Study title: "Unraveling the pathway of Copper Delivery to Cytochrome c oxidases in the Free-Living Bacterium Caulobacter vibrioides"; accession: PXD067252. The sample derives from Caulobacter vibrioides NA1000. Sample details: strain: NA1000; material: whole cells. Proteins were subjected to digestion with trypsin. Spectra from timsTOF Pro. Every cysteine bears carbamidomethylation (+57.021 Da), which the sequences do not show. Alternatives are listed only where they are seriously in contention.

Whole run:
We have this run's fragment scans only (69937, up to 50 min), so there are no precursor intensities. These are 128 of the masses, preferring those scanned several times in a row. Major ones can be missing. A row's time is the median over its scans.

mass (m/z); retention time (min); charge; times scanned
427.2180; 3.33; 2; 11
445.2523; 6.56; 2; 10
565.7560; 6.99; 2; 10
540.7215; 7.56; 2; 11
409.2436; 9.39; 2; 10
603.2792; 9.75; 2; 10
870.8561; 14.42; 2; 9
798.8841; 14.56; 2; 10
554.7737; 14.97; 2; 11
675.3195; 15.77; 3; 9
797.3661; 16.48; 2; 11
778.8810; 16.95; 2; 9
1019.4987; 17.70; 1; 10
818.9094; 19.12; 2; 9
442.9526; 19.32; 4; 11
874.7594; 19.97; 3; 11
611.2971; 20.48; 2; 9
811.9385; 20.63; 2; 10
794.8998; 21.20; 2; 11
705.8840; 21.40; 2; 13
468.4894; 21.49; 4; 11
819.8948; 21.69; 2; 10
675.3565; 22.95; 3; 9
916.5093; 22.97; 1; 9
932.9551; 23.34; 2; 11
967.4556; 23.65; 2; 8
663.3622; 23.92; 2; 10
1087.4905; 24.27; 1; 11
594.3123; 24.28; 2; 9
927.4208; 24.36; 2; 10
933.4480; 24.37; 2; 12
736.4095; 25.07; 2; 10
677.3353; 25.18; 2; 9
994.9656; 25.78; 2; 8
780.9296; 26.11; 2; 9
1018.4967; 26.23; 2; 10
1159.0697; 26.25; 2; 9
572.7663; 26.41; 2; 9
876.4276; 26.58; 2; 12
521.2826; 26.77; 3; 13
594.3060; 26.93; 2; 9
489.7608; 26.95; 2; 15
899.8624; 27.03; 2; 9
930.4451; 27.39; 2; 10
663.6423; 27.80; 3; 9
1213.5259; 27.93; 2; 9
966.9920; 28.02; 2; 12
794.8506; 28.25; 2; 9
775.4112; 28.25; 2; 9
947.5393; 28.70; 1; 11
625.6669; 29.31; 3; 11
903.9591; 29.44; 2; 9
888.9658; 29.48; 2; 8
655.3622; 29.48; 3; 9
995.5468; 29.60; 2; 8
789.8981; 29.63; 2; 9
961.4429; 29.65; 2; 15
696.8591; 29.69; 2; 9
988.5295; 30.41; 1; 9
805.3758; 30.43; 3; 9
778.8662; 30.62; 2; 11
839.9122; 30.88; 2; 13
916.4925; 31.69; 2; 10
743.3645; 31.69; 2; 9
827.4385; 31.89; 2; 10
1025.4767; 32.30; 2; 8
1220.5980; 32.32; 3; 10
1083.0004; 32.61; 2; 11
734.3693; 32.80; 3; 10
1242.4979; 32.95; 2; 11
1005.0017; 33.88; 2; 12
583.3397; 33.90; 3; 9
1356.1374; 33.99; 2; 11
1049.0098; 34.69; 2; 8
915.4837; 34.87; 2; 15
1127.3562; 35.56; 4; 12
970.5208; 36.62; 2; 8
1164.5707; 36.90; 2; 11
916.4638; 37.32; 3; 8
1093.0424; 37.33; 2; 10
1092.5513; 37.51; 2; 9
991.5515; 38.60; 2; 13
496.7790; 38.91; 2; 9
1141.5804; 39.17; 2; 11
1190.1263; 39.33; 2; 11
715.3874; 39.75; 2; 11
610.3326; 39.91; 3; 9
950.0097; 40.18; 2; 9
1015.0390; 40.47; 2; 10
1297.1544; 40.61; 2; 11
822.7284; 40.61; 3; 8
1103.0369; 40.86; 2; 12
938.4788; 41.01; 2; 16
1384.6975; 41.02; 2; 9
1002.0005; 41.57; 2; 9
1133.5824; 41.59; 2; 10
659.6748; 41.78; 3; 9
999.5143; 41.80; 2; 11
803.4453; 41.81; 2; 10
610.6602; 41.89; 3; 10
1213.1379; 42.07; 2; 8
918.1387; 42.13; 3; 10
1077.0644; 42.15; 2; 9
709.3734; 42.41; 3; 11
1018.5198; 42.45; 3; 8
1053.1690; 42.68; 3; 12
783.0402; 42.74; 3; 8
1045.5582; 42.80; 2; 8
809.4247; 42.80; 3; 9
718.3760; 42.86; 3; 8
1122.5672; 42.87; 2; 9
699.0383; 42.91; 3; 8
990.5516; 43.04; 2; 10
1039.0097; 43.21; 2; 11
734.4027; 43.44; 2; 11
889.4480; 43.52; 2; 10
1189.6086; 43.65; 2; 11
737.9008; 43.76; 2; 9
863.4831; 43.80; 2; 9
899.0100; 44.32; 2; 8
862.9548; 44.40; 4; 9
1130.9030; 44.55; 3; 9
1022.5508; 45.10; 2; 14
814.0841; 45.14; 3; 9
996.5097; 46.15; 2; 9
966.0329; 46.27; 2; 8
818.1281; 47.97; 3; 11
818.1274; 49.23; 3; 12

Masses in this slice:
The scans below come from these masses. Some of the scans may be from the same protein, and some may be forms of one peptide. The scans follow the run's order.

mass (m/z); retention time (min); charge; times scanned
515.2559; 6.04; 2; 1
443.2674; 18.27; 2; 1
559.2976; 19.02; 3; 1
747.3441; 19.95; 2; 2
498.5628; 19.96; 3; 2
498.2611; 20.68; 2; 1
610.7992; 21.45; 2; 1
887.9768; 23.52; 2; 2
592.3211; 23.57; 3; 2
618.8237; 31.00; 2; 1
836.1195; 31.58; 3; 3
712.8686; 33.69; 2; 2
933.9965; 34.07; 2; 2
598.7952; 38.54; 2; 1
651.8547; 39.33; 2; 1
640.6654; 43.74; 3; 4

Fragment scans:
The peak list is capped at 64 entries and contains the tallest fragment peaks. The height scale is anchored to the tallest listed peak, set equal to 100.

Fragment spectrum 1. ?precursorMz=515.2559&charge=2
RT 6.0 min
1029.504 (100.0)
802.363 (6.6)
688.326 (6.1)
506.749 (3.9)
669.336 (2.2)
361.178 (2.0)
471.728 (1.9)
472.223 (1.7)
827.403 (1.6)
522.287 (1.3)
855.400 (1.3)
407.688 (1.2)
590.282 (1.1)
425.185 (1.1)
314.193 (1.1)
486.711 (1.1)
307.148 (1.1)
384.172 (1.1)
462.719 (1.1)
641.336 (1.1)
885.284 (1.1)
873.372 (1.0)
Fragment ions: 361.178 -> y3 +GER, 688.326 -> y6 +PTE, 802.363 -> y7 +N, 669.336 -> b6, 855.400 -> b8 +GE, 472.223 -> y4-H2O, 522.287 -> b5-H2O, 314.193 -> a3, 641.336 -> a6, 827.403 -> a8, 506.749 -> parent-NH3++, 1029.504 -> parent
Proposed peptides:
- ARNPTEGER - 99%

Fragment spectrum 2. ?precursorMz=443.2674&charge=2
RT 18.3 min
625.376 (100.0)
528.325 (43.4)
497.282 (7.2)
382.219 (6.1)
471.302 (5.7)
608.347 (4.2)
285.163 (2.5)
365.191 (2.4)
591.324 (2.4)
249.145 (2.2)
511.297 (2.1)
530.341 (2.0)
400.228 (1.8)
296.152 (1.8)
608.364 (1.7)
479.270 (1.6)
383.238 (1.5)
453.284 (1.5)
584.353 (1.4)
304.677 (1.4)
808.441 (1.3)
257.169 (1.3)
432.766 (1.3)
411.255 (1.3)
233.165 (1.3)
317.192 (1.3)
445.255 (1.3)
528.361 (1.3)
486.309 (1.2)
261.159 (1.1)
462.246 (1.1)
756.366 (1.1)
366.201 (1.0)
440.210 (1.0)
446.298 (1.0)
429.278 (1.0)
Fragment ions: 471.302 -> y4, 528.325 -> y5 +G, 625.376 -> y6 +P, 261.159 -> b2 +FL, 383.238 -> y3-NH3, 511.297 -> y5-NH3, 608.347 -> y6-NH3, 304.677 -> y6-NH3++, 233.165 -> a2, 382.219 -> PGAR internal, 479.270 -> PGARP internal
Proposed peptides:
- FLPGARPK - 85%
- other - 15%

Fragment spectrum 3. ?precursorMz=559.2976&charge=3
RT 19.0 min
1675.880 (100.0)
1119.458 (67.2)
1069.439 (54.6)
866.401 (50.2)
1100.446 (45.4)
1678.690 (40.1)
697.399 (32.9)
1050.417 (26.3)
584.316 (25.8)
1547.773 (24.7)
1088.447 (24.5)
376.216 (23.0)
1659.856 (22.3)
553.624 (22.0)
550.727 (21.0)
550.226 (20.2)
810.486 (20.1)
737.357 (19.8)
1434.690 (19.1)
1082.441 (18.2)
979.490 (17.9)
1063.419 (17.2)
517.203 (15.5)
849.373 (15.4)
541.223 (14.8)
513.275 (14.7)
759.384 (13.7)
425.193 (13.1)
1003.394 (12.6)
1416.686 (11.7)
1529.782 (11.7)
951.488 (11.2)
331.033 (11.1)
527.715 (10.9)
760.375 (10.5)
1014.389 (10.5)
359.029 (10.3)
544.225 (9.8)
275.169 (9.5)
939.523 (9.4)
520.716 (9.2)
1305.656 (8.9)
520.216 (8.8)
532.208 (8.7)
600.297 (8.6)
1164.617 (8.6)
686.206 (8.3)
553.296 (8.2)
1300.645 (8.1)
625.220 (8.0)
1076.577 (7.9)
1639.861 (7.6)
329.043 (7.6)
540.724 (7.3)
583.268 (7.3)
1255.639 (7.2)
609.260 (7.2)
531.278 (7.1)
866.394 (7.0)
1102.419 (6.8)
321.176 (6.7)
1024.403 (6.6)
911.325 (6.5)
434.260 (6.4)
Fragment ions: 275.169 -> y3 +AGK, 376.216 -> y4 +T, 513.275 -> y5 +H, 584.316 -> y6 +A, 697.399 -> y7 +I, 810.486 -> y8 +I, 939.523 -> y9 +E, 1076.577 -> y10 +H, 1305.656 -> y12 +ND, 1434.690 -> y13 +E, 1547.773 -> y14 +L, 600.297 -> b5, 737.357 -> b6 +H, 866.401 -> b7 +E, 979.490 -> b8 +I, 1300.645 -> b11 +IAH, 1529.782 -> b14 +TAG, 1416.686 -> y13-H2O, 583.268 -> b5-NH3, 849.373 -> b7-NH3, 425.193 -> b7-NH3++, 951.488 -> a8, 553.296 -> parent-H2O+++, 553.624 -> parent-NH3+++, 1675.880 -> parent
Proposed peptides:
- KLENDHEIIAHTAGK - 99%

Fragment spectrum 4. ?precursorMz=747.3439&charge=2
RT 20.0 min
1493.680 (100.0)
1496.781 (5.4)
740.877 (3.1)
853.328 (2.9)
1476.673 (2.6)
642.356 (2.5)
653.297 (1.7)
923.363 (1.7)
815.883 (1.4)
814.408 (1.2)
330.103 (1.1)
Fragment ions: 642.356 -> y6, 814.408 -> y8 +GD, 923.363 -> b9, 1493.680 -> parent
Proposed peptides:
- MGYGDRGDAPAVER - 60%
- other - 40%

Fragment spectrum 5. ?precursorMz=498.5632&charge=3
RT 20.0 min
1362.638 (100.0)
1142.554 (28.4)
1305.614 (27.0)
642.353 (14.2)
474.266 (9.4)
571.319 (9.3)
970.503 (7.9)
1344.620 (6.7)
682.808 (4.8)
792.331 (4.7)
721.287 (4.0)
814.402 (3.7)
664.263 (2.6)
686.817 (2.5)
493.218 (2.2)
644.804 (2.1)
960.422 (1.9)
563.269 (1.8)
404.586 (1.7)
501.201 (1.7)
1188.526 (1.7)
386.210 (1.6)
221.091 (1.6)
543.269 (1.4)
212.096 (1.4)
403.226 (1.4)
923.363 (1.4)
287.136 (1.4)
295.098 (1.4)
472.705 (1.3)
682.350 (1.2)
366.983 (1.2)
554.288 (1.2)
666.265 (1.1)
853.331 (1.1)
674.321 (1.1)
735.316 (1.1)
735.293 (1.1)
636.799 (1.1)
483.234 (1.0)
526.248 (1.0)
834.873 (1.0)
Fragment ions: 403.226 -> y3 +VER, 474.266 -> y4 +A, 571.319 -> y5 +P, 642.353 -> y6 +A, 814.402 -> y8 +GD, 970.503 -> y9 +R, 543.269 -> y10++ +D, 1142.554 -> y11 +G, 1305.614 -> y12 +Y, 1362.638 -> y13 +G, 923.363 -> b9, 287.136 -> y2-NH3, 554.288 -> y5-NH3, 563.269 -> y11-NH3++, 1344.620 -> y13-H2O, 221.091 -> GY internal
Proposed peptides:
- MGYGDRGDAPAVER - 99%

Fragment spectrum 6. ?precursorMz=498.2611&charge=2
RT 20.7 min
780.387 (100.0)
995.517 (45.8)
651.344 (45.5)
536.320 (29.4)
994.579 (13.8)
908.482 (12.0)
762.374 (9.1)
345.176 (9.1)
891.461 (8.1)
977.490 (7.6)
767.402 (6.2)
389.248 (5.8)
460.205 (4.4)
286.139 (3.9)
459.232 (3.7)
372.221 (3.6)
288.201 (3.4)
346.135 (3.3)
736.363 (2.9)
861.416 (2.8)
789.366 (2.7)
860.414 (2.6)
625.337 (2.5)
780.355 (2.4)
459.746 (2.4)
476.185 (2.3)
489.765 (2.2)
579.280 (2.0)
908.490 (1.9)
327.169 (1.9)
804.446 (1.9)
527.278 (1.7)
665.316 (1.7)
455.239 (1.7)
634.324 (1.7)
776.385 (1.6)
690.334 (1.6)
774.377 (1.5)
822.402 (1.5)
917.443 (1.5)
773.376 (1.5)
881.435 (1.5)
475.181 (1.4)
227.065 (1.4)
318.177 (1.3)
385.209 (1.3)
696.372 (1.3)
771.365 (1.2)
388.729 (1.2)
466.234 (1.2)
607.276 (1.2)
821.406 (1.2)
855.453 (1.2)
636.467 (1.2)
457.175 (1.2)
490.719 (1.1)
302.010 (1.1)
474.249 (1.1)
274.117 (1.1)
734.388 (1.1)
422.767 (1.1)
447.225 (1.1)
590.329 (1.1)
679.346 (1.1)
Fragment ions: 288.201 -> y2 +IR, 389.248 -> y3 +T, 536.320 -> y4 +F, 651.344 -> y5 +D, 780.387 -> y6 +E, 908.482 -> y7 +K, 345.176 -> b3 +SKE, 460.205 -> b4 +D, 607.276 -> b5 +F, 821.406 -> b7 +TI, 372.221 -> y3-NH3, 634.324 -> y5-NH3, 762.374 -> y6-H2O, 891.461 -> y7-NH3, 327.169 -> b3-H2O, 579.280 -> a5, 995.517 -> parent
Proposed peptides:
- SKEDFTIR - 99%

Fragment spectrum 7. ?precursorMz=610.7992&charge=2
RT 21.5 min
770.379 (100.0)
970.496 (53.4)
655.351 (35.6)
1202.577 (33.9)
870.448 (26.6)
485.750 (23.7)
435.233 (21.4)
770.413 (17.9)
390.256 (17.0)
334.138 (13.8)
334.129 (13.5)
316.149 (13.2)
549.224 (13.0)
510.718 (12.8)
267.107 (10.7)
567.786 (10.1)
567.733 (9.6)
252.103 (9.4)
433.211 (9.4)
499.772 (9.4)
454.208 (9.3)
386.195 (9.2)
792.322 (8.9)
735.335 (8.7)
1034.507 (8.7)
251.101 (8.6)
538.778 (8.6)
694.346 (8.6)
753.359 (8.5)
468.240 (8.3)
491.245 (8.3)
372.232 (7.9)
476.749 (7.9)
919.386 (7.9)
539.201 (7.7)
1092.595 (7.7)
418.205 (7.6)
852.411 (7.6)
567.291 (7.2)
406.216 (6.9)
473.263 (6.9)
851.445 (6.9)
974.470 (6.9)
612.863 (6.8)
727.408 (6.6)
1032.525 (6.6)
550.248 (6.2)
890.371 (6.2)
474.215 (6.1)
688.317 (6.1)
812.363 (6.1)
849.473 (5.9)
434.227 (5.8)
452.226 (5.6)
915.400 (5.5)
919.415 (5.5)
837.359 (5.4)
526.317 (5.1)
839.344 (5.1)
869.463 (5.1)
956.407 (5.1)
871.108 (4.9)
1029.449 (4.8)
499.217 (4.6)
Fragment ions: 526.317 -> y4, 655.351 -> y5 +E, 770.379 -> y6 +D, 869.463 -> y7 +V, 435.233 -> y7++, 970.496 -> y8 +T, 485.750 -> y8++, 567.291 -> y9++ +Y, 251.101 -> b2 +SY, 753.359 -> y6-NH3, 851.445 -> y7-H2O, 852.411 -> y7-NH3, 476.749 -> y8-H2O++, 334.138 -> b3-H2O, 433.211 -> b4-H2O, 915.400 -> b8-H2O, 267.107 -> EH internal, 316.149 -> TVD internal
Proposed peptides:
- SYTVDEHTLR - 99%

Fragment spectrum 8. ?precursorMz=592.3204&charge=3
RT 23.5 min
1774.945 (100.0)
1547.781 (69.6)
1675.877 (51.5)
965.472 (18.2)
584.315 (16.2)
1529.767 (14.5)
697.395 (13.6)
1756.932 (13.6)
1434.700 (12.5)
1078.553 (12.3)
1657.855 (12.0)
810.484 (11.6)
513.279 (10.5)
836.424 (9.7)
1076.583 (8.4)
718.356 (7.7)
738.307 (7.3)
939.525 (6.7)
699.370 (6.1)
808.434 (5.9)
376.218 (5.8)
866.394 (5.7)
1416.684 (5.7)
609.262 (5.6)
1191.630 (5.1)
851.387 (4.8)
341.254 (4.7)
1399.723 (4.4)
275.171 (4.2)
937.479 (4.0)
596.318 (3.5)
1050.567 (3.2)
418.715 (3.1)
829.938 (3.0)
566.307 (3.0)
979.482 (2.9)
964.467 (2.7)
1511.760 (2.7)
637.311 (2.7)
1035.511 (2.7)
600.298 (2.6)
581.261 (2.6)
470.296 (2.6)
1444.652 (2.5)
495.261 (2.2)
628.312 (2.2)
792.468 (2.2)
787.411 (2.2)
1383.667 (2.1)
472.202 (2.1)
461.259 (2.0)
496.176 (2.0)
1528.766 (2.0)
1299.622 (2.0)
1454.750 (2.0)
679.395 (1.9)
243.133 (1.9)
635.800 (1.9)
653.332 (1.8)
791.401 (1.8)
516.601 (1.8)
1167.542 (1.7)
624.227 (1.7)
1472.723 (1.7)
Against scan 3, this peptide measures about 99.07 Da heavier. Shared peaks include scan 3's y5, y6, y7, y8, y9, y10, y13 and y14. Moved by the same mass: that scan's b5 to 699.370 (b6 here), b6 to 836.424 (b7 here), b7 to 965.472 (b8 here), b8 to 1078.553 (b9 here), b11 to 1399.723 (b12 here).
Fragment ions: 275.171 -> y3 +AGK, 376.218 -> y4 +T, 513.279 -> y5 +H, 584.315 -> y6 +A, 697.395 -> y7 +I, 810.484 -> y8 +I, 939.525 -> y9 +E, 1076.583 -> y10 +H, 653.332 -> y12++ +ND, 1434.700 -> y13 +E, 1547.781 -> y14 +L, 516.601 -> y14+++, 1675.877 -> y15 +K, 341.254 -> b3 +VKL, 470.296 -> b4 +E, 699.370 -> b6 +ND, 836.424 -> b7 +H, 418.715 -> b7++, 965.472 -> b8 +E, 1078.553 -> b9 +I, 1191.630 -> b10 +I, 596.318 -> b10++, 1399.723 -> b12 +AH, 495.261 -> y5-H2O, 566.307 -> y6-H2O, 679.395 -> y7-H2O, 792.468 -> y8-H2O, 461.259 -> y9-H2O++, 1416.684 -> y13-H2O, 1529.767 -> y14-H2O, 1657.855 -> y15-H2O, 829.938 -> y15-NH3++, 808.434 -> a7, 1774.945 -> parent, 243.133 -> LE internal, 472.202 -> LEND internal, 496.176 -> ENDH internal
Proposed peptides:
- VKLENDHEIIAHTAGK - 99%

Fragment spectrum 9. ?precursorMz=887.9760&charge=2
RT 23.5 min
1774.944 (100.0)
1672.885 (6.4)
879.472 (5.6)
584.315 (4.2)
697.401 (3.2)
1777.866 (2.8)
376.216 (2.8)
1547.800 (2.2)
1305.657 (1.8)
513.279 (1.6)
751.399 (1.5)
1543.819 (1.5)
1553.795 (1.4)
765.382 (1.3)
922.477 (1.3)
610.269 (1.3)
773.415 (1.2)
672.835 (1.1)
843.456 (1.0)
The same neutral mass as scan 8, in a different charge state and at about the same time. Recurring here: scan 8's y4, y5, y6, y7 and y14.
Fragment ions: 376.216 -> y4, 513.279 -> y5 +H, 584.315 -> y6 +A, 697.401 -> y7 +I, 1305.657 -> y12, 1547.800 -> y14 +LE, 765.382 -> y14-H2O++, 1553.795 -> b14-H2O, 879.472 -> parent-NH3++, 1774.944 -> parent
Proposed peptides:
- VKLENDHEIIAHTAGK - 90%

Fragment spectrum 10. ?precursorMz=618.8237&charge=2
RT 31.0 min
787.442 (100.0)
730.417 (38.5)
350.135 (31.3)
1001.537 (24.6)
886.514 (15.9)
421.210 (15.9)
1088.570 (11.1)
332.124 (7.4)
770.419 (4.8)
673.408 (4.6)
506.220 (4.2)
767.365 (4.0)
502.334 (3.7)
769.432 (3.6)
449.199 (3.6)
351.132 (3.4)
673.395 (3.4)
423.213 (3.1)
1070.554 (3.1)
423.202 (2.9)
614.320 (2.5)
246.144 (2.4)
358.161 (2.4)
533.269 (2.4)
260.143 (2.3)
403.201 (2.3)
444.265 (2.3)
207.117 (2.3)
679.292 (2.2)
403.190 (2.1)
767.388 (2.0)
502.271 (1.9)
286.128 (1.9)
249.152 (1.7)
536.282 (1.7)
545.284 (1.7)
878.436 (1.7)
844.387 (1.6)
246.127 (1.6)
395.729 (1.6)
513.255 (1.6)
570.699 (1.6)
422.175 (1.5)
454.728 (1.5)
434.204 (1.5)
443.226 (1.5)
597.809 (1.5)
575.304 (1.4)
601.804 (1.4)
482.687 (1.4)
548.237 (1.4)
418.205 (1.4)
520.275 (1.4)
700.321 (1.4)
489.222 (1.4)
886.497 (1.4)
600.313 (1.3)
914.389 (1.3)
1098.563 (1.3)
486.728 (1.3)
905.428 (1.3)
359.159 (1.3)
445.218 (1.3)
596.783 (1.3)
Fragment ions: no assignments
Proposed peptides: no reliable match

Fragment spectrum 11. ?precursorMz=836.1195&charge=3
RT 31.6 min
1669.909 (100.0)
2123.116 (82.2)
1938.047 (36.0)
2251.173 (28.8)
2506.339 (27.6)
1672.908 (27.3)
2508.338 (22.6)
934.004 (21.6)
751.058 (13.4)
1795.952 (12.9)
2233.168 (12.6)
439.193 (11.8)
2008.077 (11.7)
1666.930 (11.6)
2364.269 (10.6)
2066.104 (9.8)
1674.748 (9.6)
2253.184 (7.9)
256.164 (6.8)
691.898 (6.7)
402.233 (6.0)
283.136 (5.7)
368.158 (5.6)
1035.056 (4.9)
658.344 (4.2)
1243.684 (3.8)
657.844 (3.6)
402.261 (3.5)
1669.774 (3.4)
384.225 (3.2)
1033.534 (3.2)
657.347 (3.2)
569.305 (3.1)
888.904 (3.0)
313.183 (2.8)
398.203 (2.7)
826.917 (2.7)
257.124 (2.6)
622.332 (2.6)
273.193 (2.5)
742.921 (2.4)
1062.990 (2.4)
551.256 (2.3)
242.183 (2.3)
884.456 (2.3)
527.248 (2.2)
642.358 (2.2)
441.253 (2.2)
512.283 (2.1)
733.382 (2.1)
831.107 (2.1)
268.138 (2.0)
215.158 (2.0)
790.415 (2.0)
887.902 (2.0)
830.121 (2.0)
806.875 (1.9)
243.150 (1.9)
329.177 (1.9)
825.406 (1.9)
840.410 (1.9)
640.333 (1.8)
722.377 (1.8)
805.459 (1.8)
Fragment ions: 691.898 -> y14++, 805.459 -> y16++ +QV, 1666.930 -> y17 +G, 1795.952 -> y18 +E, 934.004 -> y19++ +A, 1938.047 -> y20 +A, 2066.104 -> y22 +GA, 1033.534 -> y22++, 2123.116 -> y23 +G, 2251.173 -> y24 +Q, 2364.269 -> y25 +I, 256.164 -> b3 +AAI, 384.225 -> b4 +Q, 441.253 -> b5 +G, 569.305 -> b7 +GA, 640.333 -> b8 +A, 840.410 -> b10 +AE, 2233.168 -> y24-H2O, 622.332 -> b8-H2O, 830.121 -> parent-H2O+++, 2506.339 -> parent, 257.124 -> NAA internal
Proposed peptides:
- AAIQGGAAAEGQVRPGSNAAEVVIAAK - 90%

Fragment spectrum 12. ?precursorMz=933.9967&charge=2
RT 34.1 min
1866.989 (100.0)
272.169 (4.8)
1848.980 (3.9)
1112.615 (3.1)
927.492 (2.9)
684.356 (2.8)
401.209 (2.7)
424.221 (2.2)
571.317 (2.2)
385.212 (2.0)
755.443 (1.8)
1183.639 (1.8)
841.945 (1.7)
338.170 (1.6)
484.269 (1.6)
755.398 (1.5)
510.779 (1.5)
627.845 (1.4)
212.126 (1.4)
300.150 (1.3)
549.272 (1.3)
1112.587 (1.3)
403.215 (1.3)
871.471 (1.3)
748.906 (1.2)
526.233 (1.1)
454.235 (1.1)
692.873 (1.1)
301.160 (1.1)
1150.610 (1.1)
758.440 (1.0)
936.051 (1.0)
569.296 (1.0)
Fragment ions: 272.169 -> y2 +PR, 401.209 -> y3 +E, 571.317 -> y5 +AV, 755.443 -> y7 +AL, 927.492 -> y9 +GD, 1112.615 -> y11 +GK, 1183.639 -> y12 +A, 627.845 -> y13++ +A, 748.906 -> y15++ +LE, 841.945 -> y17++ +DA, 300.150 -> b3 +LAD, 484.269 -> b5 +AL, 684.356 -> b7 +EA, 755.398 -> b8 +A, 1866.989 -> parent
Proposed peptides:
- LADALEAAGKGDALAVEPR - 99%

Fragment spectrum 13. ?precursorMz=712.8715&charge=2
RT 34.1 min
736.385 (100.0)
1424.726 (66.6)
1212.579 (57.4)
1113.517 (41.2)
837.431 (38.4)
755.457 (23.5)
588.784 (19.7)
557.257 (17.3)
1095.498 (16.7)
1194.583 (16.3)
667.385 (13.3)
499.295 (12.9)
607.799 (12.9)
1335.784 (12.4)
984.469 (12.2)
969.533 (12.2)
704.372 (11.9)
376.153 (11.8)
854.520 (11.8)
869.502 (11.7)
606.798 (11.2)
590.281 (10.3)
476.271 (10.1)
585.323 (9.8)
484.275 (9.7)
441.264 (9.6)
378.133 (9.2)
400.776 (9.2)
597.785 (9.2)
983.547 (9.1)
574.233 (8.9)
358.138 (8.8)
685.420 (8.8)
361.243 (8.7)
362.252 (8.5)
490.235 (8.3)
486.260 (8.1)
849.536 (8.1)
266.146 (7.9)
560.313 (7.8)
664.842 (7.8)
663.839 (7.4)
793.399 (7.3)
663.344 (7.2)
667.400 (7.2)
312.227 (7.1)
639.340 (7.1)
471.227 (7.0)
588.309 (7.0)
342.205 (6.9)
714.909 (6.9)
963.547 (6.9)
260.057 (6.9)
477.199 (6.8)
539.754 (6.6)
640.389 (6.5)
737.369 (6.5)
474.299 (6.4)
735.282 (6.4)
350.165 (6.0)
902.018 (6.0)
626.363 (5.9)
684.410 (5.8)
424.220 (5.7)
Fragment ions: 361.243 -> y3 +LTK, 476.271 -> y4 +D, 639.340 -> y5 +Y, 736.385 -> y6 +P, 837.431 -> y7 +T, 984.469 -> y8 +M[Oxidation], 1113.517 -> y9 +E, 557.257 -> y9++, 1212.579 -> y10 +V, 606.798 -> y10++, 663.344 -> y11++ +L, 312.227 -> b3 +VLV, 441.264 -> b4 +E, 588.309 -> b5 +M[Oxidation], 1095.498 -> y9-H2O, 1194.583 -> y10-H2O, 597.785 -> y10-H2O++, 560.313 -> a5, 1424.726 -> parent, 376.153 -> VEM[Oxidation] internal, 378.133 -> EM[Oxidation]T internal, 477.199 -> VEM[Oxidation]T internal, 590.281 -> PYDLT internal
Proposed peptides:
- VLVEM[Oxidation]TPYDLTK - 99%

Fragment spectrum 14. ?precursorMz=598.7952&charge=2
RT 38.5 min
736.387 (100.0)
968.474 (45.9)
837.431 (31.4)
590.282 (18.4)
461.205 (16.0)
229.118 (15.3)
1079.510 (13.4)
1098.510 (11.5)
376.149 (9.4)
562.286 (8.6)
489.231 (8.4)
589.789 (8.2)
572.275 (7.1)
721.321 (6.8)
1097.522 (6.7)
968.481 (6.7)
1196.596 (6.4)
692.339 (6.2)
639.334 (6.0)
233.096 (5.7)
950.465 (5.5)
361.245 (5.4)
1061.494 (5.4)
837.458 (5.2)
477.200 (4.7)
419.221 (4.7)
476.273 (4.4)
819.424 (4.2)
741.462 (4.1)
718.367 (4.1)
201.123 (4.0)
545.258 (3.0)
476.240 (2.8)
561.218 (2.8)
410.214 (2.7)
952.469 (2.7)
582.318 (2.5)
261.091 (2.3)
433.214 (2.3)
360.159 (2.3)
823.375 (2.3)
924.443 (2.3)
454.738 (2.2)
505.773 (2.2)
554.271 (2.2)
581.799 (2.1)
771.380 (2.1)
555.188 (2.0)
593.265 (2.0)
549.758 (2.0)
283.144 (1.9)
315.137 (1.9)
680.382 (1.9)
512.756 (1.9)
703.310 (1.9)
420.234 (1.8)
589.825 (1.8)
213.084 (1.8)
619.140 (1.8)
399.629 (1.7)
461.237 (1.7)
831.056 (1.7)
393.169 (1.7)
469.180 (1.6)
Relative to scan 13, the neutral mass is about 228.15 Da lighter. Shared peaks include scan 13's y3, y4, y5, y6 and y7. Moved by the same mass: that scan's b5 to 360.159 (b3 here).
Fragment ions: 361.245 -> y3 +LTK, 476.273 -> y4 +D, 639.334 -> y5 +Y, 736.387 -> y6 +P, 837.431 -> y7 +T, 419.221 -> y7++, 968.474 -> y8 +M, 1097.522 -> y9 +E, 229.118 -> b2 +VE, 360.159 -> b3 +M, 461.205 -> b4 +T, 721.321 -> b6 +PY, 718.367 -> y6-H2O, 819.424 -> y7-H2O, 410.214 -> y7-H2O++, 950.465 -> y8-H2O, 1079.510 -> y9-H2O, 703.310 -> b6-H2O, 201.123 -> a2, 433.214 -> a4, 589.789 -> parent-H2O++, 590.282 -> parent-NH3++, 233.096 -> MT internal, 261.091 -> EM internal, 376.149 -> PYD internal, 477.200 -> TPYD internal, 489.231 -> PYDL internal
Proposed peptides:
- VEMTPYDLTK - 99%

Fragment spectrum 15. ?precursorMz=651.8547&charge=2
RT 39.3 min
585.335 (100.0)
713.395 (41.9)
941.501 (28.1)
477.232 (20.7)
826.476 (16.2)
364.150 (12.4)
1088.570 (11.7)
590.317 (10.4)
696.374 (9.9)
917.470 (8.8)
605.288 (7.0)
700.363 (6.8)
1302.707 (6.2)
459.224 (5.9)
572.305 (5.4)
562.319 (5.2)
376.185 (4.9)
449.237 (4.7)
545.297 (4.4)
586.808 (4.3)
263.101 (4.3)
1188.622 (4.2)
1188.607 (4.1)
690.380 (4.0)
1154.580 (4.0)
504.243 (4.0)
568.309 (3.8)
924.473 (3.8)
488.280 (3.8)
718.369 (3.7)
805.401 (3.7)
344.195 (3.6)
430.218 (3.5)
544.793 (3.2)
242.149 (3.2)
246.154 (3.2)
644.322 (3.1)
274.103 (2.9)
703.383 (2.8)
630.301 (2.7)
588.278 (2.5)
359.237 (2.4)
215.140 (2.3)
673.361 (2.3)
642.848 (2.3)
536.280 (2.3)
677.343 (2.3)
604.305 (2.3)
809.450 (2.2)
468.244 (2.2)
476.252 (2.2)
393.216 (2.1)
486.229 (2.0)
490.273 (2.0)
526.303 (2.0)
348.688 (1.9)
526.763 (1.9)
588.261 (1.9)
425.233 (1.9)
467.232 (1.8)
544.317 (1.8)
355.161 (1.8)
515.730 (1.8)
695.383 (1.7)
Fragment ions: 246.154 -> y2 +AR, 359.237 -> y3 +I, 488.280 -> y4 +E, 585.335 -> y5 +P, 713.395 -> y6 +Q, 826.476 -> y7 +L, 941.501 -> y8 +D, 1088.570 -> y9 +F, 544.793 -> y9++, 215.140 -> b2 +LT, 477.232 -> b4 +FD, 590.317 -> b5 +L, 718.369 -> b6 +Q, 568.309 -> y5-NH3, 695.383 -> y6-H2O, 696.374 -> y6-NH3, 348.688 -> y6-NH3++, 809.450 -> y7-NH3, 924.473 -> y8-NH3, 536.280 -> y9-NH3++, 586.808 -> y10-NH3++, 344.195 -> b3-H2O, 459.224 -> b4-H2O, 572.305 -> b5-H2O, 700.363 -> b6-H2O, 449.237 -> a4, 562.319 -> a5, 690.380 -> a6, 642.848 -> parent-H2O++, 1302.707 -> parent, 242.149 -> LQ internal, 263.101 -> FD internal, 355.161 -> QPE internal, 364.150 -> TFD internal, 376.185 -> FDL internal, 468.244 -> LQPE internal, 504.243 -> FDLQ internal, 545.297 -> y9++ 13C
Proposed peptides:
- LTFDLQPEIAR - 99%

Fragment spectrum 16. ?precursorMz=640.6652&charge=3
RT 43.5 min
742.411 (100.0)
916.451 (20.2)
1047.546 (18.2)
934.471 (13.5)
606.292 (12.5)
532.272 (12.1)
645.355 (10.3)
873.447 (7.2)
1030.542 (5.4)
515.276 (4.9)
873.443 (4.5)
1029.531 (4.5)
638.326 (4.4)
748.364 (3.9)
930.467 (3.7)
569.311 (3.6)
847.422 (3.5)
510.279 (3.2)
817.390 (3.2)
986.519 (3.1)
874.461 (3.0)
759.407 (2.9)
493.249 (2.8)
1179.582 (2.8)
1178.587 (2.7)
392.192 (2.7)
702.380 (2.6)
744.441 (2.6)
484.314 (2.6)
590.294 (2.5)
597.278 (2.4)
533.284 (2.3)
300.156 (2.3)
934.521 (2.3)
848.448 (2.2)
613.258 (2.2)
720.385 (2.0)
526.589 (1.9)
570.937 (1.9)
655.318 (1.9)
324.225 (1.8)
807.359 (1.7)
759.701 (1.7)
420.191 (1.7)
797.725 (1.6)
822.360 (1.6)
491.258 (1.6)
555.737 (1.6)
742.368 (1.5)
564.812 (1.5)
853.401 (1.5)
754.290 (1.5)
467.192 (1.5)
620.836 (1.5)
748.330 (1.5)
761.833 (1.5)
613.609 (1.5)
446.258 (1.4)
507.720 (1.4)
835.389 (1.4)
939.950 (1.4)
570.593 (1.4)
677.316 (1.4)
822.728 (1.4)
Fragment ions: 532.272 -> y4, 645.355 -> y5 +L, 742.411 -> y6 +P, 873.447 -> y7 +M, 986.519 -> y8 +I, 467.192 -> b4, 677.316 -> b6 +PL, 748.364 -> b7 +A, 847.422 -> b8 +V, 934.471 -> b9 +S, 1047.546 -> b10 +I, 1178.587 -> b11 +M, 638.326 -> b12++ +P, 873.443 -> b16++, 916.451 -> b9-H2O, 1029.531 -> b10-H2O, 515.276 -> b10-H2O++, 324.225 -> PLI internal, 1030.542 -> b10-H2O 13C, 1179.582 -> b11 13C
Proposed peptides:
- VDDHPLAVSIMPLIEDR - 99%

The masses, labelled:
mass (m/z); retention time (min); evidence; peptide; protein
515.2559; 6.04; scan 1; ARNPTEGER; glnD
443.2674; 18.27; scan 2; FLPGARPK; glnD
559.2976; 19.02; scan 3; KLENDHEIIAHTAGK; infA
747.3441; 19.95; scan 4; MGYGDRGDAPAVER (uncertain); glnD, if the peptide is right
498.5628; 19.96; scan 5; MGYGDRGDAPAVER; glnD
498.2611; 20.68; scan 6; SKEDFTIR; glnD
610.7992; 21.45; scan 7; SYTVDEHTLR; glnD
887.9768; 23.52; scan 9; VKLENDHEIIAHTAGK; infA
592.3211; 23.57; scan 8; VKLENDHEIIAHTAGK; infA
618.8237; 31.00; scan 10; not assigned; -
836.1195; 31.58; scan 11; AAIQGGAAAEGQVRPGSNAAEVVIAAK; glnD
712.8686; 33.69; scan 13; VLVEM[Oxidation]TPYDLTK; infA
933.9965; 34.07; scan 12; LADALEAAGKGDALAVEPR; glnD
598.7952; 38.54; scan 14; VEMTPYDLTK; infA
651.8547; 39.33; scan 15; LTFDLQPEIAR; glnD
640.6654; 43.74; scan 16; VDDHPLAVSIMPLIEDR; glnD

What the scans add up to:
- Scans 1, 2, 5, 6, 7, 11, 12, 15 and 16: 9 peptides of Bifunctional uridylyltransferase/uridylyl-removing enzyme (glnD, B8GWX0). These scans cover residues 95-103, 169-176, 305-315, 317-330, 368-375, 493-502, 516-532, 717-743 and 801-819 of its 940 residues. Scan 4 may belong here too.
- Scans 3, 8, 9, 13 and 14: 4 peptides of Translation initiation factor IF-1 (infA, Q9A5V4). These scans cover residues 24-39 and 53-64 of its 72 residues.